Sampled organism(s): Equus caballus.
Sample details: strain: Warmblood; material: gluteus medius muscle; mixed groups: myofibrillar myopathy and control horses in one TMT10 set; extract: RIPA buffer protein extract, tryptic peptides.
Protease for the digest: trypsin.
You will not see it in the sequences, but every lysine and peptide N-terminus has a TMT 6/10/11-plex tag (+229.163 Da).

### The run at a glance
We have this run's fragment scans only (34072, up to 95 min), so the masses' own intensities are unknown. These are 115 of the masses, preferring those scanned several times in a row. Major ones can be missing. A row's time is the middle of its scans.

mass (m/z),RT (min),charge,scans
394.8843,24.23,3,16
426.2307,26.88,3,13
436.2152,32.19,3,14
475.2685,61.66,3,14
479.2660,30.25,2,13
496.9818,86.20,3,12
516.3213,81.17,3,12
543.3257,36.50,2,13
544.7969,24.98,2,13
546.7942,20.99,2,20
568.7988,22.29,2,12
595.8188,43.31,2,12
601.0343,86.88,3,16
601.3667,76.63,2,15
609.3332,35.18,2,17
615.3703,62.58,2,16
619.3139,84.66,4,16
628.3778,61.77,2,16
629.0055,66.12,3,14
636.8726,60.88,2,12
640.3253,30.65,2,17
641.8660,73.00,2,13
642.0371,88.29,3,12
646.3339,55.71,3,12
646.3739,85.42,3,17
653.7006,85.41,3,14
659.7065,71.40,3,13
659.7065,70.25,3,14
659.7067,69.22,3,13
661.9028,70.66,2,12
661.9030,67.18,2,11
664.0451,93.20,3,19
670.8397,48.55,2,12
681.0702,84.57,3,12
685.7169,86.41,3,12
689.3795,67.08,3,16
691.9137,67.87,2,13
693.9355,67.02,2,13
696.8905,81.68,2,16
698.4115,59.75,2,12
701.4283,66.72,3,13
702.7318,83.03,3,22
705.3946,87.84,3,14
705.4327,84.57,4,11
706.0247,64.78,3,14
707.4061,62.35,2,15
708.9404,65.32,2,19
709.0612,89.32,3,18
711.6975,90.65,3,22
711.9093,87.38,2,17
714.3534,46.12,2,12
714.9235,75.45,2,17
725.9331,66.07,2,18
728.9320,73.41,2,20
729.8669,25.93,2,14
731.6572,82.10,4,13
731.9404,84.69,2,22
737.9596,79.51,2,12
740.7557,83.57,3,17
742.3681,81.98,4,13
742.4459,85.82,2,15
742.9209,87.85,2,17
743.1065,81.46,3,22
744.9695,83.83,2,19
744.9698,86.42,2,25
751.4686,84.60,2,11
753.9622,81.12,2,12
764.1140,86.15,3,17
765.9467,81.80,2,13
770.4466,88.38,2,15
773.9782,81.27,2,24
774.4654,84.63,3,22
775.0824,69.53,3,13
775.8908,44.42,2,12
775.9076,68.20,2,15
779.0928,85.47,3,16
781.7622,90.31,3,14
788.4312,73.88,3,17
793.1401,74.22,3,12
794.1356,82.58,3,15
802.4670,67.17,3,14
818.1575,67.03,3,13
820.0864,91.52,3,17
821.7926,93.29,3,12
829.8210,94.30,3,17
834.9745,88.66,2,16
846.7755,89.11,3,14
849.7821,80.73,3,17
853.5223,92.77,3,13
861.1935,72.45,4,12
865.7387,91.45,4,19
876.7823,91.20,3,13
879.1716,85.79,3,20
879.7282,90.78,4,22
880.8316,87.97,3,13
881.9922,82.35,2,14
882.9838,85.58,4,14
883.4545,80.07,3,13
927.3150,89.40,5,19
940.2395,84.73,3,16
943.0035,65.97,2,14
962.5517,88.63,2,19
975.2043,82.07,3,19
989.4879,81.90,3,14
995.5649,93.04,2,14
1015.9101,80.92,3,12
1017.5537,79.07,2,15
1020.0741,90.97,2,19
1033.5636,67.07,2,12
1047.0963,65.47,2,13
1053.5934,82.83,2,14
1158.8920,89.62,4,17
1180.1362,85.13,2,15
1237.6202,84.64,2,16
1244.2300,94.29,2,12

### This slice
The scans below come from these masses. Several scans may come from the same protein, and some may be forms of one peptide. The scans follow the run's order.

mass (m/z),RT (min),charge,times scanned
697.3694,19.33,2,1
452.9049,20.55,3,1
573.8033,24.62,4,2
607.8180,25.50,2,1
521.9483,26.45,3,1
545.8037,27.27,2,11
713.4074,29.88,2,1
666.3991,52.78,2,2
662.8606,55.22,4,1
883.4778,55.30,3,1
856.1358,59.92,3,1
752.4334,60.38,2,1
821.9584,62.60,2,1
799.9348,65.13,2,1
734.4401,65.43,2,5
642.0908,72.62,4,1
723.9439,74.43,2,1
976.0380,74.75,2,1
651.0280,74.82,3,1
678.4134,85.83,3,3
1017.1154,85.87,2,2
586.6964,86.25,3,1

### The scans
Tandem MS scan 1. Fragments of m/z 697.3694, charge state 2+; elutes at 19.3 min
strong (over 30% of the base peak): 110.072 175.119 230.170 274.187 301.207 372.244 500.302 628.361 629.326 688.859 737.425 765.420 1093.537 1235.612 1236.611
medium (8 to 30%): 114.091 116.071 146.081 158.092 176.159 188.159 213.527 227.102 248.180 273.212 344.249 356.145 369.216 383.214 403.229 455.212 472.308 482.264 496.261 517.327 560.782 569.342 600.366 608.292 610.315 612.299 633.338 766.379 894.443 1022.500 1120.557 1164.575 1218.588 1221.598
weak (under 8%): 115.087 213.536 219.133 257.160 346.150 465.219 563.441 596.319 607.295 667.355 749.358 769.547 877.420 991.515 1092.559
Leading candidate: AAQQHPEEVR 99%
Interpreted peaks:
- y1, 175.119
- y2, 274.187
- y3, 403.229
- y5, 629.326
- y6, 766.379
- y7, 894.443
- y8, 1022.500
- y9, 1093.537
- b1, 301.207
- b2, 372.244
- b3, 500.302
- b4, 628.361
- b5, 765.420
- b5++, 383.214
- b7, 991.515
- b7++, 496.261
- b8, 1120.557
- b8++, 560.782
- b9++, 610.315
- y1-NH3, 158.092
- y2-NH3, 257.160
- y5-NH3, 612.299
- y6-NH3, 749.358
- y7-NH3, 877.420
- a1, 273.212
- a2, 344.249
- a3, 472.308
- a4, 600.366
- a5, 737.425
- a8, 1092.559
- precursor-NH3++, 688.859
- PE internal, 227.102
- PEE internal, 356.145
- PEEV internal, 455.212
- AQQH internal, 465.219
- Imm-H, 110.072
- tag ion, 230.170

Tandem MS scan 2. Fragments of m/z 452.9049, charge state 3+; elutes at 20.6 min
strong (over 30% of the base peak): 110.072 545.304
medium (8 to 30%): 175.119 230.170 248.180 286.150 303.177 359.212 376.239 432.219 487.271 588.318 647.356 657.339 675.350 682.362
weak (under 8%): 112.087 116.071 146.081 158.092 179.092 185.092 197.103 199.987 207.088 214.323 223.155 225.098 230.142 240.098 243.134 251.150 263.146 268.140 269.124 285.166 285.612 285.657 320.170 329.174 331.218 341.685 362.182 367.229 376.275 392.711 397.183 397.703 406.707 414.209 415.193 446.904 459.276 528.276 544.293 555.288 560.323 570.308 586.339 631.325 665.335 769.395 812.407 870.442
Leading candidate: EQTSHLEQR 99%
Interpreted peaks:
- y1, 175.119
- y2, 303.177
- y3, 432.219
- y4, 545.304
- y5, 682.362
- y5++, 341.685
- y6, 769.395
- y7, 870.442
- b1, 359.212
- b2, 487.271
- b3, 588.318
- b4, 675.350
- b5, 812.407
- b5++, 406.707
- y1-NH3, 158.092
- y2-H2O, 285.166
- y2-NH3, 286.150
- y3-H2O, 414.209
- y3-NH3, 415.193
- y4-NH3, 528.276
- y5-NH3, 665.335
- b3-H2O, 570.308
- b4-H2O, 657.339
- b5-H2O++, 397.703
- a1, 331.218
- a2, 459.276
- a3, 560.323
- a4, 647.356
- precursor-H2O+++, 446.904
- SH-CO internal, 197.103
- SH-H2O internal, 207.088
- HL-CO internal, 223.155
- SH internal, 225.098
- LE internal, 243.134
- HL internal, 251.150
- Imm-H, 110.072
- Imm-R-NH3, 112.087
- tag ion, 230.170

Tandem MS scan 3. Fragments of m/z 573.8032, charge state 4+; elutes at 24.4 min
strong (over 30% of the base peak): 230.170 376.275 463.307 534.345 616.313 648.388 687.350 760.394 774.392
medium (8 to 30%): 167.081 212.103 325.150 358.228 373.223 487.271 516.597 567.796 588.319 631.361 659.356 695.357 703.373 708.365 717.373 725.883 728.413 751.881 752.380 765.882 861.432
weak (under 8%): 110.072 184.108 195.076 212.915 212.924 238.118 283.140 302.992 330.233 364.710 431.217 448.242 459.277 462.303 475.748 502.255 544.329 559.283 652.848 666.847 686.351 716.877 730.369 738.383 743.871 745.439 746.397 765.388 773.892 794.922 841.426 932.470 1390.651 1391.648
Leading candidate: QEEAPGHRPTTNPNASK 99%
Interpreted peaks:
- y1, 376.275
- y2, 463.307
- y3, 534.345
- y4, 648.388
- y5, 745.439
- y5++, 373.223
- b1, 358.228
- b2, 487.271
- b3, 616.313
- b4, 687.350
- b6, 841.426
- b8++, 567.796
- b10++, 666.847
- b11++, 717.373
- b12++, 774.392
- b12+++, 516.597
- y4-NH3, 631.361
- y5-NH3, 728.413
- y5-NH3++, 364.710
- y12-NH3++, 746.397
- y13-NH3++, 794.922
- b8-NH3++, 559.283
- b11-H2O++, 708.365
- b12-H2O++, 765.388
- b12-NH3++, 765.882
- a1, 330.233
- a2, 459.277
- a3, 588.319
- a4, 659.356
- NP-CO internal, 184.108
- NP internal, 212.103
- PNA internal, 283.140
- PGHR internal, 448.242
- Imm-H, 110.072
- tag ion, 230.170

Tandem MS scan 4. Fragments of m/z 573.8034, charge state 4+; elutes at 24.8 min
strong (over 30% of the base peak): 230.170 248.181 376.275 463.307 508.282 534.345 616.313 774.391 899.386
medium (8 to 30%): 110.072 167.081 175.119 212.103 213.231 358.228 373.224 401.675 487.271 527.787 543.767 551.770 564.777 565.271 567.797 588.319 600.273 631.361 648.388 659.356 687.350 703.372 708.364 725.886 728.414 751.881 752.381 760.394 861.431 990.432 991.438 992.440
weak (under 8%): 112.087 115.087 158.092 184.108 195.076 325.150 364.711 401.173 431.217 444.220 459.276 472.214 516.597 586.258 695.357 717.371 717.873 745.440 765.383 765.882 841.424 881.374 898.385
Same precursor as scan 3 and at about the same time. Shared peaks include that scan's b12++, b12+++, y1, y2, y3, y4, y5 and y5++.
Leading candidate: QEEAPGHRPTTNPNASK 99%
Interpreted peaks:
- y1, 376.275
- y2, 463.307
- y3, 534.345
- y4, 648.388
- y5, 745.440
- y5++, 373.224
- b1, 358.228
- b2, 487.271
- b3, 616.313
- b4, 687.350
- b6, 841.424
- b8++, 567.797
- b11++, 717.371
- b12++, 774.391
- b12+++, 516.597
- y4-NH3, 631.361
- y5-NH3, 728.414
- y5-NH3++, 364.711
- b11-H2O++, 708.364
- b12-H2O++, 765.383
- b12-NH3++, 765.882
- a2, 459.276
- a3, 588.319
- a4, 659.356
- NP-CO internal, 184.108
- NP internal, 212.103
- Imm-H, 110.072
- Imm-R-NH3, 112.087
- tag ion, 230.170
- b11++ iso1, 717.873

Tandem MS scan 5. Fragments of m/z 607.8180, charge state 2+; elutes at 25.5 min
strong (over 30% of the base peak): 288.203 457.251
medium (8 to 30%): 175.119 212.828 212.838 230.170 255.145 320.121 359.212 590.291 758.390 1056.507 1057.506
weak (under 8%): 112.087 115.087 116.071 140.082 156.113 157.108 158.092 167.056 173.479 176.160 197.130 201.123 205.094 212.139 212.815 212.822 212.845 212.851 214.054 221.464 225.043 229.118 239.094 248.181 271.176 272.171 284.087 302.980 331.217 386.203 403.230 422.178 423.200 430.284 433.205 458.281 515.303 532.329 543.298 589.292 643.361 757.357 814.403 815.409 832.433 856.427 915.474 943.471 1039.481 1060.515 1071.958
Leading candidate: EVGQDGQPR 99%
Interpreted peaks:
- y1, 175.119
- y2, 272.171
- y4, 457.251
- y7, 757.357
- y8, 856.427
- b1, 359.212
- b2, 458.281
- b3, 515.303
- b4, 643.361
- b5, 758.390
- b6, 815.409
- b7, 943.471
- y1-H2O, 157.108
- y1-NH3, 158.092
- y2-NH3, 255.145
- a1, 331.217
- a2, 430.284
- a7, 915.474
- Imm-R-NH3, 112.087
- tag ion, 230.170

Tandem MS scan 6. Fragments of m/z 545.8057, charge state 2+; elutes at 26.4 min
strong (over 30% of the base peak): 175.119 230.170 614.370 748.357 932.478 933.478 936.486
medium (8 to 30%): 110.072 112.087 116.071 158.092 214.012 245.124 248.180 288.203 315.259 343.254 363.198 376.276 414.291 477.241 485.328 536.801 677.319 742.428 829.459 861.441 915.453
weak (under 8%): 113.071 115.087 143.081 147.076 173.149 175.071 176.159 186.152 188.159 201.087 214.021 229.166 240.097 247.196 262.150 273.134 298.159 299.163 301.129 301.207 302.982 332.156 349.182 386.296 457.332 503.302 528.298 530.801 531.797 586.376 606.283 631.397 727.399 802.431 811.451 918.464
Leading candidate: IAAEQSSR 99%
Interpreted peaks:
- y1, 175.119
- y2, 262.150
- y3, 349.182
- y4, 477.241
- y5, 606.283
- y6, 677.319
- y7, 748.357
- b1, 343.254
- b2, 414.291
- b3, 485.328
- b4, 614.370
- b5, 742.428
- b6, 829.459
- y1-NH3, 158.092
- y2-NH3, 245.124
- y3-NH3, 332.156
- b6-H2O, 811.451
- a1, 315.259
- a2, 386.296
- a3, 457.332
- a4, 586.376
- precursor-H2O++, 536.801
- AA-CO internal, 115.087
- AA internal, 143.081
- SS-CO internal, 147.076
- SS internal, 175.071
- AE internal, 201.087
- Imm-R-NH3, 112.087
- tag ion, 230.170

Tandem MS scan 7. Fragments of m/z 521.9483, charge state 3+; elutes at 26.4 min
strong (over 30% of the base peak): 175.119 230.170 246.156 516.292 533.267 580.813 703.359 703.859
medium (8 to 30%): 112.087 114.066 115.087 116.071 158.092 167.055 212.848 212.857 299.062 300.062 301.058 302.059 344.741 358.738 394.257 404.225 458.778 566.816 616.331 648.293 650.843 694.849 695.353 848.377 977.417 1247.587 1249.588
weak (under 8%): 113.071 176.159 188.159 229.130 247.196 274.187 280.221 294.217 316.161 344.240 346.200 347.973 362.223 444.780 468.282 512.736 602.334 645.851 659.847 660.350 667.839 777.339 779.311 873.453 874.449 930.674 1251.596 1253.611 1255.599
Leading candidate: KEAEDEASAR 99%
Interpreted peaks:
- y1, 175.119
- y2, 246.156
- y4, 404.225
- y5, 533.267
- y6, 648.293
- y7, 777.339
- y8, 848.377
- y9, 977.417
- b1++, 294.217
- b2++, 358.738
- b3++, 394.257
- b4++, 458.778
- b5++, 516.292
- b6++, 580.813
- b7++, 616.331
- b8++, 659.847
- y1-NH3, 158.092
- y2-NH3, 229.130
- y3-NH3, 316.161
- b8-H2O++, 650.843
- Imm-R-NH3, 112.087
- tag ion, 230.170
- b8++ iso1, 660.350

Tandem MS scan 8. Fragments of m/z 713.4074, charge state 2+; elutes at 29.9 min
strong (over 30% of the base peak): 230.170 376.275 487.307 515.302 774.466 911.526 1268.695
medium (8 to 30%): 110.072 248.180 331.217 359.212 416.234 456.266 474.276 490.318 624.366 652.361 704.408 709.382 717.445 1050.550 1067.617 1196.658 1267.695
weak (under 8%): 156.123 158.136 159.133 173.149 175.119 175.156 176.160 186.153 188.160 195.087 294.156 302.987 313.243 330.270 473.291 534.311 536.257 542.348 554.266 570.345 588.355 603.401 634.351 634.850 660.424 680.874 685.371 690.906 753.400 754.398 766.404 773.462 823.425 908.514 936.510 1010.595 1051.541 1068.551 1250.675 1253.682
Leading candidate: EGVHGGGLNK 99%
Interpreted peaks:
- y1, 376.275
- y2, 490.318
- y3, 603.401
- y4, 660.424
- y5, 717.445
- y6, 774.466
- y7, 911.526
- y7++, 456.266
- y8, 1010.595
- y9, 1067.617
- y9++, 534.311
- b1, 359.212
- b2, 416.234
- b3, 515.302
- b4, 652.361
- b5, 709.382
- b6, 766.404
- b7, 823.425
- b8, 936.510
- b9, 1050.550
- y2-NH3, 473.291
- b4-H2O, 634.351
- a1, 331.217
- a3, 487.307
- a4, 624.366
- a8, 908.514
- precursor-H2O++, 704.408
- HG internal, 195.087
- GVH internal, 294.156
- Imm-H, 110.072
- tag ion, 230.170

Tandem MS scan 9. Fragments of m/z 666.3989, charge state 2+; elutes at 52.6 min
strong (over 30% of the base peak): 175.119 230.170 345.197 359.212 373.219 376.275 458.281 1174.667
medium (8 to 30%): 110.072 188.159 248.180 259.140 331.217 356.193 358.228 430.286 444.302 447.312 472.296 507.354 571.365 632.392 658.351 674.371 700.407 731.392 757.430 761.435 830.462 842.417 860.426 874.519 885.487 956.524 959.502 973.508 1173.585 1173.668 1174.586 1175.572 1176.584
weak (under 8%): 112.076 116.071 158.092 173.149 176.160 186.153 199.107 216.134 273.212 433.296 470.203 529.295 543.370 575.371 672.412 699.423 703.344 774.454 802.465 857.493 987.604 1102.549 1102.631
Leading candidate: DLLEGQAK 99%
Interpreted peaks:
- y1, 376.275
- y2, 447.312
- y3, 575.371
- y4, 632.392
- y5, 761.435
- y6, 874.519
- y7, 987.604
- b1, 345.197
- b2, 458.281
- b3, 571.365
- b4, 700.407
- b5, 757.430
- b6, 885.487
- b7, 956.524
- y6-NH3, 857.493
- a2, 430.286
- a3, 543.370
- a4, 672.412
- tag ion, 230.170

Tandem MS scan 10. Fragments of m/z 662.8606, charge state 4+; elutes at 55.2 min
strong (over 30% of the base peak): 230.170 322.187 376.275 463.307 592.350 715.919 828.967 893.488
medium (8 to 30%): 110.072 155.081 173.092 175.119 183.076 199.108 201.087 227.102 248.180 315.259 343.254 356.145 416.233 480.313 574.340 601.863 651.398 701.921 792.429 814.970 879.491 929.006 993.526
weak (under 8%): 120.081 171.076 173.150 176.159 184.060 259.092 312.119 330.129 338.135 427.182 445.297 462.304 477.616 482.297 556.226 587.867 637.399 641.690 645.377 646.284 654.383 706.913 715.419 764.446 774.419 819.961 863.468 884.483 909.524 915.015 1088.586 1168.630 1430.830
Leading candidate: IHINRPLEVEPEEAEAESK 99%
Interpreted peaks:
- y1, 376.275
- y2, 463.307
- y3, 592.350
- y5, 792.429
- y6, 863.468
- b1, 343.254
- b2, 480.313
- b8++, 601.863
- b9++, 651.398
- b10, 1430.830
- b10++, 715.919
- b10+++, 477.616
- b11++, 764.446
- b12++, 828.967
- b13++, 893.488
- b14++, 929.006
- b15++, 993.526
- y2-H2O, 445.297
- y3-H2O, 574.340
- y4-H2O, 645.377
- y5-H2O, 774.419
- b2-H2O, 462.304
- b10-H2O++, 706.913
- b12-H2O++, 819.961
- b13-H2O++, 884.483
- a1, 315.259
- EA-CO internal, 173.092
- EA-H2O internal, 183.076
- EP-CO internal, 199.108
- EA internal, 201.087
- EP internal, 227.102
- EE internal, 259.092
- EEA-H2O internal, 312.119
- EEA internal, 330.129
- EPE-H2O internal, 338.135
- EPE internal, 356.145
- PEEA internal, 427.182
- PEEAE internal, 556.226
- Imm-H, 110.072
- tag ion, 230.170

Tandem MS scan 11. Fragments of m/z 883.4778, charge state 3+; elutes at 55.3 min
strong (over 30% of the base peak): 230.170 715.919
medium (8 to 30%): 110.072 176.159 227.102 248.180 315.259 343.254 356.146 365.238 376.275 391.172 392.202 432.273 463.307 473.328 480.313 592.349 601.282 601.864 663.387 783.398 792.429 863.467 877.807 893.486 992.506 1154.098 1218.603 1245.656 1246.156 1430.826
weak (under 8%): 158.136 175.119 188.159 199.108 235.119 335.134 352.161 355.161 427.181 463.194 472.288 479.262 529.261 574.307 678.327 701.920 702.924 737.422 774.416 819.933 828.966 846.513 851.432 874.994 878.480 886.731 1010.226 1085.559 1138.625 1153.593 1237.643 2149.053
Same neutral mass as scan 10, at another charge and at about the same time. The peaks in common include scan 10's b10++, b12++, b13++, y1, y2, y3, y5 and y6.
Leading candidate: IHINRPLEVEPEEAEAESK 99%
Interpreted peaks:
- y1, 376.275
- y2, 463.307
- y3, 592.349
- y4, 663.387
- y5, 792.429
- y6, 863.467
- y7, 992.506
- y9, 1218.603
- y18++, 1153.593
- b1, 343.254
- b2, 480.313
- b5++, 432.273
- b8++, 601.864
- b10, 1430.826
- b10++, 715.919
- b12++, 828.966
- b13++, 893.486
- y5-H2O, 774.416
- b5-NH3, 846.513
- b6-NH3++, 472.288
- a1, 315.259
- precursor-NH3+++, 877.807
- EP-CO internal, 199.108
- EP internal, 227.102
- EPE internal, 356.146
- PEEA internal, 427.181
- Imm-H, 110.072
- tag ion, 230.170
- y18++ iso1, 1154.098

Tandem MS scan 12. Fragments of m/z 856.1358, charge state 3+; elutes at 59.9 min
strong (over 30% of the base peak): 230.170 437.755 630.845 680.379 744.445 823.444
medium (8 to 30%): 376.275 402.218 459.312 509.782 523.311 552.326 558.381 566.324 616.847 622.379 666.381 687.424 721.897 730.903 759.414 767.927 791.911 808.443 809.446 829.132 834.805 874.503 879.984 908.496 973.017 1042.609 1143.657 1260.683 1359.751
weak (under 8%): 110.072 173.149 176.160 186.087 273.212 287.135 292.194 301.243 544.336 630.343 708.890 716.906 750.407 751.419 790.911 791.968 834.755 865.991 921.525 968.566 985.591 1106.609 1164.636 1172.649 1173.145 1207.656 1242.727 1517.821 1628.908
Leading candidate: GDKDGSLEVTGQLGEVM[+15.9949]K 99%
Interpreted peaks:
- y1, 376.275
- y2, 523.311
- y3, 622.379
- y4, 751.419
- y5, 808.443
- y6, 921.525
- y8, 1106.609
- y9, 1207.656
- b2, 402.218
- b4, 874.503
- b4++, 437.755
- b6++, 509.782
- b7++, 566.324
- b8, 1260.683
- b8++, 630.845
- b9, 1359.751
- b9++, 680.379
- b10++, 730.903
- b11, 1517.821
- b11++, 759.414
- b12++, 823.444
- b13++, 879.984
- b14++, 908.496
- b15++, 973.017
- y2-CH4SO, 459.312
- y3-CH4SO, 558.381
- y4-CH4SO, 687.424
- y5-CH4SO, 744.445
- y7-CH4SO, 985.591
- y8-CH4SO, 1042.609
- y9-CH4SO, 1143.657
- y10-CH4SO, 1242.727
- y13-H2O++, 809.446
- y14-CH4SO, 1628.908
- b10-H2O++, 721.897
- b11-H2O++, 750.407
- precursor-CH4SO+++, 834.805
- GQ internal, 186.087
- TGQ internal, 287.135
- tag ion, 230.170

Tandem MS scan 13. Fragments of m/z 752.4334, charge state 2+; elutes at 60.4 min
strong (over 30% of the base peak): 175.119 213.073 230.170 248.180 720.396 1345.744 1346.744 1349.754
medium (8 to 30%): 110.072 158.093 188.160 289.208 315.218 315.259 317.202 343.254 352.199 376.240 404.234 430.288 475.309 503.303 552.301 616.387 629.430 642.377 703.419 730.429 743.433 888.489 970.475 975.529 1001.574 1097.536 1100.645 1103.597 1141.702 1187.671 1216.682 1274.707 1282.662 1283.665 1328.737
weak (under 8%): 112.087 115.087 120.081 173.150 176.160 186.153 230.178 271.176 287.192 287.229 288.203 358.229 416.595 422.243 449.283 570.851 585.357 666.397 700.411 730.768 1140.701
Leading candidate: SSVLSTGNQLLR 99%
Interpreted peaks:
- y1, 175.119
- y2, 288.203
- y6, 700.411
- y8, 888.489
- y9, 1001.574
- y10, 1100.645
- y11, 1187.671
- b1, 317.202
- b2, 404.234
- b3, 503.303
- b4, 616.387
- b5, 703.419
- b8, 975.529
- b9, 1103.597
- b10, 1216.682
- y1-NH3, 158.093
- y2-NH3, 271.176
- a1, 289.208
- a2, 376.240
- a3, 475.309
- precursor-H2O++, 743.433
- Imm-R-NH3, 112.087
- tag ion, 230.170

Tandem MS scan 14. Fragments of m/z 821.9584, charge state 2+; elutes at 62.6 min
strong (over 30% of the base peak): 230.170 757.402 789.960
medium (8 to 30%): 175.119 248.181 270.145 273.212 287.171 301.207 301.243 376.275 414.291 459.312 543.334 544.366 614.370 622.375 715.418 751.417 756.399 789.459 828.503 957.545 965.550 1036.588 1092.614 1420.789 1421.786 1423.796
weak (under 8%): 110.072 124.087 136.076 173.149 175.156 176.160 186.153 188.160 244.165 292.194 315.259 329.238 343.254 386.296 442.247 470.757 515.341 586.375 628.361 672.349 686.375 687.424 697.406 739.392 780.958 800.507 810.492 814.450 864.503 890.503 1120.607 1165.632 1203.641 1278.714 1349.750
Leading candidate: ALEATIEYM[+15.9949]K 99%
Interpreted peaks:
- y1, 376.275
- y3, 686.375
- b1, 301.207
- b2, 414.291
- b3, 543.334
- b4, 614.370
- b5, 715.418
- b6, 828.503
- b7, 957.545
- b8, 1120.607
- y2-CH4SO, 459.312
- y3-CH4SO, 622.375
- y4-CH4SO, 751.417
- y5-CH4SO, 864.503
- y6-CH4SO, 965.550
- y7-CH4SO, 1036.588
- y8-CH4SO, 1165.632
- y9-CH4SO, 1278.714
- b5-H2O, 697.406
- b6-H2O, 810.492
- b9-CH4SO, 1203.641
- a1, 273.212
- a2, 386.296
- a3, 515.341
- a4, 586.375
- a5, 687.424
- a6, 800.507
- a8, 1092.614
- precursor-CH4SO++, 789.960
- Imm-Y, 136.076
- tag ion, 230.170

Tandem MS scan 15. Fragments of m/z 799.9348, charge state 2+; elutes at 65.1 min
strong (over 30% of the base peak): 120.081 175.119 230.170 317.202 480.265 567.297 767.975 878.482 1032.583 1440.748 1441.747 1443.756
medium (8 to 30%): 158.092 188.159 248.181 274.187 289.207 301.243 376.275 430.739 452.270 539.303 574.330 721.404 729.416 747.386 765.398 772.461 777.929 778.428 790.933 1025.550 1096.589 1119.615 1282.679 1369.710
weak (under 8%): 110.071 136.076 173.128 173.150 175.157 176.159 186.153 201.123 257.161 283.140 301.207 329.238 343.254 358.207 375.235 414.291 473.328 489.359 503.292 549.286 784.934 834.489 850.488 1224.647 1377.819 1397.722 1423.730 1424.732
Leading candidate: SYSPTLFAQTVR 99%
Interpreted peaks:
- y1, 175.119
- y2, 274.187
- y3, 375.235
- y4, 503.292
- y5, 574.330
- y6, 721.404
- y7, 834.489
- y9, 1032.583
- y10, 1119.615
- y11, 1282.679
- b1, 317.202
- b2, 480.265
- b3, 567.297
- b5, 765.398
- b6, 878.482
- b7, 1025.550
- b8, 1096.589
- b9, 1224.647
- y1-NH3, 158.092
- y2-NH3, 257.161
- y3-NH3, 358.207
- b3-H2O, 549.286
- b5-H2O, 747.386
- a1, 289.207
- a2, 452.270
- a3, 539.303
- a6, 850.488
- precursor-H2O++, 790.933
- TV-CO internal, 173.128
- TV internal, 201.123
- Imm-F, 120.081
- Imm-Y, 136.076
- tag ion, 230.170

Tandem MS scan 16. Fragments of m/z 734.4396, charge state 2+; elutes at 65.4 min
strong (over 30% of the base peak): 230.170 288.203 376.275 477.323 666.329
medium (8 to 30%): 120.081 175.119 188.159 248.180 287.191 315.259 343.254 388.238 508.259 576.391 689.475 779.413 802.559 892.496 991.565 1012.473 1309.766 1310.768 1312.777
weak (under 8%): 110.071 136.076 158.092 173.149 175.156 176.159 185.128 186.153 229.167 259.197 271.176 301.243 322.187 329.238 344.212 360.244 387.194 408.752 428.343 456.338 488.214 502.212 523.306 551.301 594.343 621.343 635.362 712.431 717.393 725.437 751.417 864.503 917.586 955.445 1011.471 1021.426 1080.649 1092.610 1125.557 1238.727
Leading candidate: GTYDILVTK 99%
Interpreted peaks:
- y1, 376.275
- y2, 477.323
- y3, 576.391
- y4, 689.475
- y5, 802.559
- y6, 917.586
- y7, 1080.649
- b1, 287.191
- b2, 388.238
- b3, 551.301
- b4, 666.329
- b5, 779.413
- b6, 892.496
- b7, 991.565
- b8, 1092.610
- a1, 259.197
- a2, 360.244
- a3, 523.306
- a5, 751.417
- a6, 864.503
- precursor-H2O++, 725.437
- Imm-Y, 136.076
- tag ion, 230.170

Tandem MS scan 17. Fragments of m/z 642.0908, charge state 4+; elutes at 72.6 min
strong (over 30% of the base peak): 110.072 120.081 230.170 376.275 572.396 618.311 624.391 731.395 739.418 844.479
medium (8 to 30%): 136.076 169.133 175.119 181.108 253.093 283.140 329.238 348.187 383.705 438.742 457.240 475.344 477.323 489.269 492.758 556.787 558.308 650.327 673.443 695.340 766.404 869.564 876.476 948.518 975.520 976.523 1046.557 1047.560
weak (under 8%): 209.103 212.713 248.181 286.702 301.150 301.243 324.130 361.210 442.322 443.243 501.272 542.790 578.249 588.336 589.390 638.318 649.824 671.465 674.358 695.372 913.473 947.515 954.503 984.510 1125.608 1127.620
Leading candidate: EGAAHAFAQYNLDQFTPVK 99%
Interpreted peaks:
- y1, 376.275
- y2, 475.344
- y3, 572.396
- y3++, 286.702
- y4, 673.443
- b4, 558.308
- b5, 695.372
- b5++, 348.187
- b6, 766.404
- b6++, 383.705
- b7, 913.473
- b7++, 457.240
- b8, 984.510
- b8++, 492.758
- b9++, 556.787
- b10++, 638.318
- b11++, 695.340
- AH-CO internal, 181.108
- AH internal, 209.103
- Imm-H, 110.072
- Imm-F, 120.081
- Imm-Y, 136.076
- tag ion, 230.170
Looks chimeric with: MQELLMAHDFTK (3+), giving y2 477.323, b2 489.269, b3 618.311, y3 624.391, b4 731.395, y4 739.418, b5 844.479, y5 876.476, y6 947.515, b6 975.520, b7 1046.557

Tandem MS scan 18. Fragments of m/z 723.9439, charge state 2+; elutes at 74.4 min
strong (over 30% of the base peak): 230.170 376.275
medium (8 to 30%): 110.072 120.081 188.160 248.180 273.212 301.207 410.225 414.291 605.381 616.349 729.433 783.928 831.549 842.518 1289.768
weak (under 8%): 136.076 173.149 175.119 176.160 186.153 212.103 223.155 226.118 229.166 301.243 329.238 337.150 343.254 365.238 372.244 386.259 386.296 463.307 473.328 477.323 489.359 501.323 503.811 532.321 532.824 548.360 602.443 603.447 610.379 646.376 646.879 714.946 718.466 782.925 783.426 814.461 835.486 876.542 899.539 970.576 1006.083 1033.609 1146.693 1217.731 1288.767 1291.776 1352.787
Leading candidate: ALSDLIGATK 99%
Interpreted peaks:
- y1, 376.275
- y2, 477.323
- y3, 548.360
- y4, 605.381
- y5, 718.466
- y6, 831.549
- y8, 1033.609
- y9, 1146.693
- b1, 301.207
- b2, 414.291
- b3, 501.323
- b4, 616.349
- b5, 729.433
- b6, 842.518
- b7, 899.539
- b8, 970.576
- a1, 273.212
- a2, 386.296
- a3, 473.328
- precursor-H2O++, 714.946
- tag ion, 230.170

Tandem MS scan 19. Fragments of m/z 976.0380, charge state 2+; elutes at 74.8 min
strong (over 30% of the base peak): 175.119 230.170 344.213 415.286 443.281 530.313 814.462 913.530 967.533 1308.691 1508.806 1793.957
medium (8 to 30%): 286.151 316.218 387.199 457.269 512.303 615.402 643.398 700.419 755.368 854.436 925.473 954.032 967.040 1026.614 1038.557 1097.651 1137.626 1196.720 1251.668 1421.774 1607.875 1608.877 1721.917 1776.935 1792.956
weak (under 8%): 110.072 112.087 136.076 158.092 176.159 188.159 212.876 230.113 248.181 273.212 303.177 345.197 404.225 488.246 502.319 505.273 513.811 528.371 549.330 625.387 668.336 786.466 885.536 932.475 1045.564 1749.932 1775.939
Leading candidate: NVSLGNVLAVSYTTQR 99%
Interpreted peaks:
- y1, 175.119
- y2, 303.177
- y3, 404.225
- y4, 505.273
- y5, 668.336
- y6, 755.368
- y7, 854.436
- y8, 925.473
- y9, 1038.557
- y10, 1137.626
- y11, 1251.668
- y12, 1308.691
- y13, 1421.774
- y14, 1508.806
- y15, 1607.875
- b1, 344.213
- b2, 443.281
- b3, 530.313
- b4, 643.398
- b5, 700.419
- b6, 814.462
- b7, 913.530
- b8, 1026.614
- b9, 1097.651
- b10, 1196.720
- y1-NH3, 158.092
- y2-NH3, 286.151
- y3-NH3, 387.199
- y4-NH3, 488.246
- b3-H2O, 512.303
- b4-H2O, 625.387
- a1, 316.218
- a2, 415.286
- a3, 502.319
- a4, 615.402
- a6, 786.466
- a7, 885.536
- precursor-H2O++, 967.040
- precursor-NH3++, 967.533
- TQ internal, 230.113
- Imm-R-NH3, 112.087
- Imm-Y, 136.076
- tag ion, 230.170
- y15 iso1, 1608.877

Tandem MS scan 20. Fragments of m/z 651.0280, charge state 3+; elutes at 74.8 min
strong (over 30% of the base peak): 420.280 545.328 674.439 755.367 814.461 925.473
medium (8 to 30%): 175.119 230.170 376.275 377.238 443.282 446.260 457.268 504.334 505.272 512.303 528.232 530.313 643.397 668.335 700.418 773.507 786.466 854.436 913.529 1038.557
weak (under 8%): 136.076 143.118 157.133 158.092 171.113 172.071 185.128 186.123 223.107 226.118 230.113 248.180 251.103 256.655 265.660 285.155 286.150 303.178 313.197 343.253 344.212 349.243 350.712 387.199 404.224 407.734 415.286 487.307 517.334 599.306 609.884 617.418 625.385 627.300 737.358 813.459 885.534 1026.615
The same neutral mass as scan 19, at another charge and at about the same time. Recurring here: that scan's y2, y3, y4, y5, y6, y7, y8 and y9.
Leading candidate: NVSLGNVLAVSYTTQR 99%
Interpreted peaks:
- y1, 175.119
- y2, 303.178
- y3, 404.224
- y4, 505.272
- y5, 668.335
- y6, 755.367
- y7, 854.436
- y8, 925.473
- y9, 1038.557
- b1, 344.212
- b2, 443.282
- b3, 530.313
- b4, 643.397
- b5, 700.418
- b6, 814.461
- b7, 913.529
- b8, 1026.615
- y1-NH3, 158.092
- y2-NH3, 286.150
- y3-NH3, 387.199
- y6-H2O, 737.358
- b3-H2O, 512.303
- b4-H2O, 625.385
- a2, 415.286
- a6, 786.466
- a7, 885.534
- LG-CO internal, 143.118
- LA-CO internal, 157.133
- LG internal, 171.113
- GN internal, 172.071
- LA internal, 185.128
- SY-CO internal, 223.107
- TQ internal, 230.113
- SY internal, 251.103
- LGN internal, 285.155
- Imm-Y, 136.076
- tag ion, 230.170

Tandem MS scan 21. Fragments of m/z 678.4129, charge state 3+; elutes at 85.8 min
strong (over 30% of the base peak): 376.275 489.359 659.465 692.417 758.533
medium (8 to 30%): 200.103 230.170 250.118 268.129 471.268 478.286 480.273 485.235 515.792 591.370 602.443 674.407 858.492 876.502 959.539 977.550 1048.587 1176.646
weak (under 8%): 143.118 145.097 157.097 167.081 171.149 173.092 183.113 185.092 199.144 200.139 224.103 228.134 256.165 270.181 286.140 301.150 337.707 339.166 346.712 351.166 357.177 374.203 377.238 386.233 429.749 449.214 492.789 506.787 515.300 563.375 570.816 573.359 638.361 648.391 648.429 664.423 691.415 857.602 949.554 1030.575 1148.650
Leading candidate: FTITPSTAQVVGILK 99%
Interpreted peaks:
- y1, 376.275
- y2, 489.359
- y3, 602.443
- y4, 659.465
- y5, 758.533
- y6, 857.602
- b1, 377.238
- b2, 478.286
- b3, 591.370
- b4, 692.417
- b6, 876.502
- b7, 977.550
- b8, 1048.587
- b9, 1176.646
- b3-H2O, 573.359
- b4-H2O, 674.407
- b6-H2O, 858.492
- b7-H2O, 959.539
- b8-H2O, 1030.575
- a3, 563.375
- a4, 664.423
- a7, 949.554
- a9, 1148.650
- TA-CO internal, 145.097
- VG internal, 157.097
- PS-H2O internal, 167.081
- VV-CO internal, 171.149
- TA internal, 173.092
- PS internal, 185.092
- VV internal, 199.144
- AQ internal, 200.103
- QV-CO internal, 200.139
- QV internal, 228.134
- VVG internal, 256.165
- TPS-H2O internal, 268.129
- VGI internal, 270.181
- TPS internal, 286.140
- TAQ internal, 301.150
- PSTA internal, 357.177
- PSTAQ internal, 485.235
- tag ion, 230.170

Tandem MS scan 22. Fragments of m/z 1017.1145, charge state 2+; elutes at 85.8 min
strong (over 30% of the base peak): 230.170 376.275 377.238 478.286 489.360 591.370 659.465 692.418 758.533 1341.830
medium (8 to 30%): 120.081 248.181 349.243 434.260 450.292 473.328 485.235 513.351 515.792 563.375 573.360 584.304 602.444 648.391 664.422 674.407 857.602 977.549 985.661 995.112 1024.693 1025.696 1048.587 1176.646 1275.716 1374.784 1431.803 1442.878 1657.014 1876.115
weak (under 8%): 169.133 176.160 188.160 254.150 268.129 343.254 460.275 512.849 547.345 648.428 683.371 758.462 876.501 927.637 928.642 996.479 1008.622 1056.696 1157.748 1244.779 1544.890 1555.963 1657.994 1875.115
The same neutral mass as scan 21, in a different charge state and at about the same time. The peaks in common include scan 21's b8, b9, y1, y2, y3, y4, y5 and y6.
Leading candidate: FTITPSTAQVVGILK 99%
Interpreted peaks:
- y1, 376.275
- y2, 489.360
- y3, 602.444
- y4, 659.465
- y5, 758.533
- y6, 857.602
- y7, 985.661
- y8, 1056.696
- y9, 1157.748
- y10, 1244.779
- y11, 1341.830
- y12, 1442.878
- y13, 1555.963
- y14, 1657.014
- b1, 377.238
- b2, 478.286
- b3, 591.370
- b4, 692.418
- b6, 876.501
- b7, 977.549
- b8, 1048.587
- b9, 1176.646
- b10, 1275.716
- b11, 1374.784
- b12, 1431.803
- b13, 1544.890
- b2-H2O, 460.275
- b3-H2O, 573.360
- b4-H2O, 674.407
- a1, 349.243
- a2, 450.292
- a3, 563.375
- a4, 664.422
- PSTAQ internal, 485.235
- PSTAQV internal, 584.304
- Imm-F, 120.081
- tag ion, 230.170

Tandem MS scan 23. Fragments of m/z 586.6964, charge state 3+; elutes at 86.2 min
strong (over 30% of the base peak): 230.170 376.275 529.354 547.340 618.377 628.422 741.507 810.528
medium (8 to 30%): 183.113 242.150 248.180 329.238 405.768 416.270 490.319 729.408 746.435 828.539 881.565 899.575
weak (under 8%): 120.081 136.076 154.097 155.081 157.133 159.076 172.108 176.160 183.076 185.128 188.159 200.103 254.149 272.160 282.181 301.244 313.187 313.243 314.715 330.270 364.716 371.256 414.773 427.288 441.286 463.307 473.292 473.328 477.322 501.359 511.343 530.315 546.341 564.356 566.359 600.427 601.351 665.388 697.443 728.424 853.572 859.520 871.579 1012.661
Leading candidate: VSLVLSALQAGNK 99%
Interpreted peaks:
- y1, 376.275
- y2, 490.319
- y3, 547.340
- y4, 618.377
- y5, 746.435
- y6, 859.520
- b1, 329.238
- b2, 416.270
- b3, 529.354
- b4, 628.422
- b5, 741.507
- b6, 828.539
- b7, 899.575
- b8, 1012.661
- y2-NH3, 473.292
- y3-NH3, 530.315
- y4-NH3, 601.351
- y5-NH3, 729.408
- b3-H2O, 511.343
- b6-H2O, 810.528
- b7-H2O, 881.565
- a1, 301.244
- a3, 501.359
- a4, 600.427
- a7, 871.579
- AL-CO internal, 157.133
- SA internal, 159.076
- QA-CO internal, 172.108
- AL internal, 185.128
- QA internal, 200.103
- LQ internal, 242.150
- LSA-H2O internal, 254.149
- LSA internal, 272.160
- ALQ internal, 313.187
- tag ion, 230.170

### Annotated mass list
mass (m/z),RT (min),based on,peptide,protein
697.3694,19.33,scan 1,AAQQHPEEVR,DPP3
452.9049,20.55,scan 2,EQTSHLEQR,SYNE1
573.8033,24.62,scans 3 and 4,QEEAPGHRPTTNPNASK,CSRP1
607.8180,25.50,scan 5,EVGQDGQPR,DPP3
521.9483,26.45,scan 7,KEAEDEASAR,LONP1
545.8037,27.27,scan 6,IAAEQSSR,RPN2
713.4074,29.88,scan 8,EGVHGGGLNK,PFN2
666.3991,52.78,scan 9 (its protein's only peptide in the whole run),DLLEGQAK,DNAJC19 (rests on one peptide)
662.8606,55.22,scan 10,IHINRPLEVEPEEAEAESK,LONP1
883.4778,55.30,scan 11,IHINRPLEVEPEEAEAESK,LONP1
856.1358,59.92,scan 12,GDKDGSLEVTGQLGEVM[+15.9949]K,LONP1
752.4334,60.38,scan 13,SSVLSTGNQLLR,SYNE1
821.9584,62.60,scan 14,ALEATIEYM[+15.9949]K,TLN2
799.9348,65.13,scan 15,SYSPTLFAQTVR,UBE4A
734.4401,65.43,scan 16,GTYDILVTK,PRKAR2A
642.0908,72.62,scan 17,EGAAHAFAQYNLDQFTPVK,CAPZA2
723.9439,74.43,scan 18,ALSDLIGATK,TLN2
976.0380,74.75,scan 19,NVSLGNVLAVSYTTQR,DPP3
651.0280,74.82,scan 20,NVSLGNVLAVSYTTQR,DPP3
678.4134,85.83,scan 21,FTITPSTAQVVGILK,CAPZA2
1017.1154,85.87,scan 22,FTITPSTAQVVGILK,CAPZA2
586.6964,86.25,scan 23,VSLVLSALQAGNK,TLN2

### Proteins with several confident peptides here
- Scans 1, 5, 19 and 20: 3 peptides of Dipeptidyl peptidase 3 (DPP3, F6TNY4). These scans cover residues 132-141, 203-211 and 406-421 of its 776 residues.
- Scans 2 and 13: 2 peptides of Spectrin repeat containing nuclear envelope protein 1 (SYNE1, F6RHE9). These scans cover residues 3568-3576 and 6063-6074 of its 8026 residues.
- Scans 7, 10, 11 and 12: 3 peptides of Lon protease homolog, mitochondrial (LONP1, F7CA98). These scans cover residues 215-233, 245-254 and 794-811 of its 1052 residues.
- Scans 14, 18 and 23: 3 peptides of Talin 2 (TLN2, F6X429). These scans cover residues 1987-1999, 2116-2125 and 2171-2180 of its 2567 residues.
- Scans 17, 21 and 22: 2 peptides of F-actin-capping protein subunit alpha-2 (CAPZA2, Q2QLA8). These scans cover residues 48-66 and 179-193 of its 286 residues.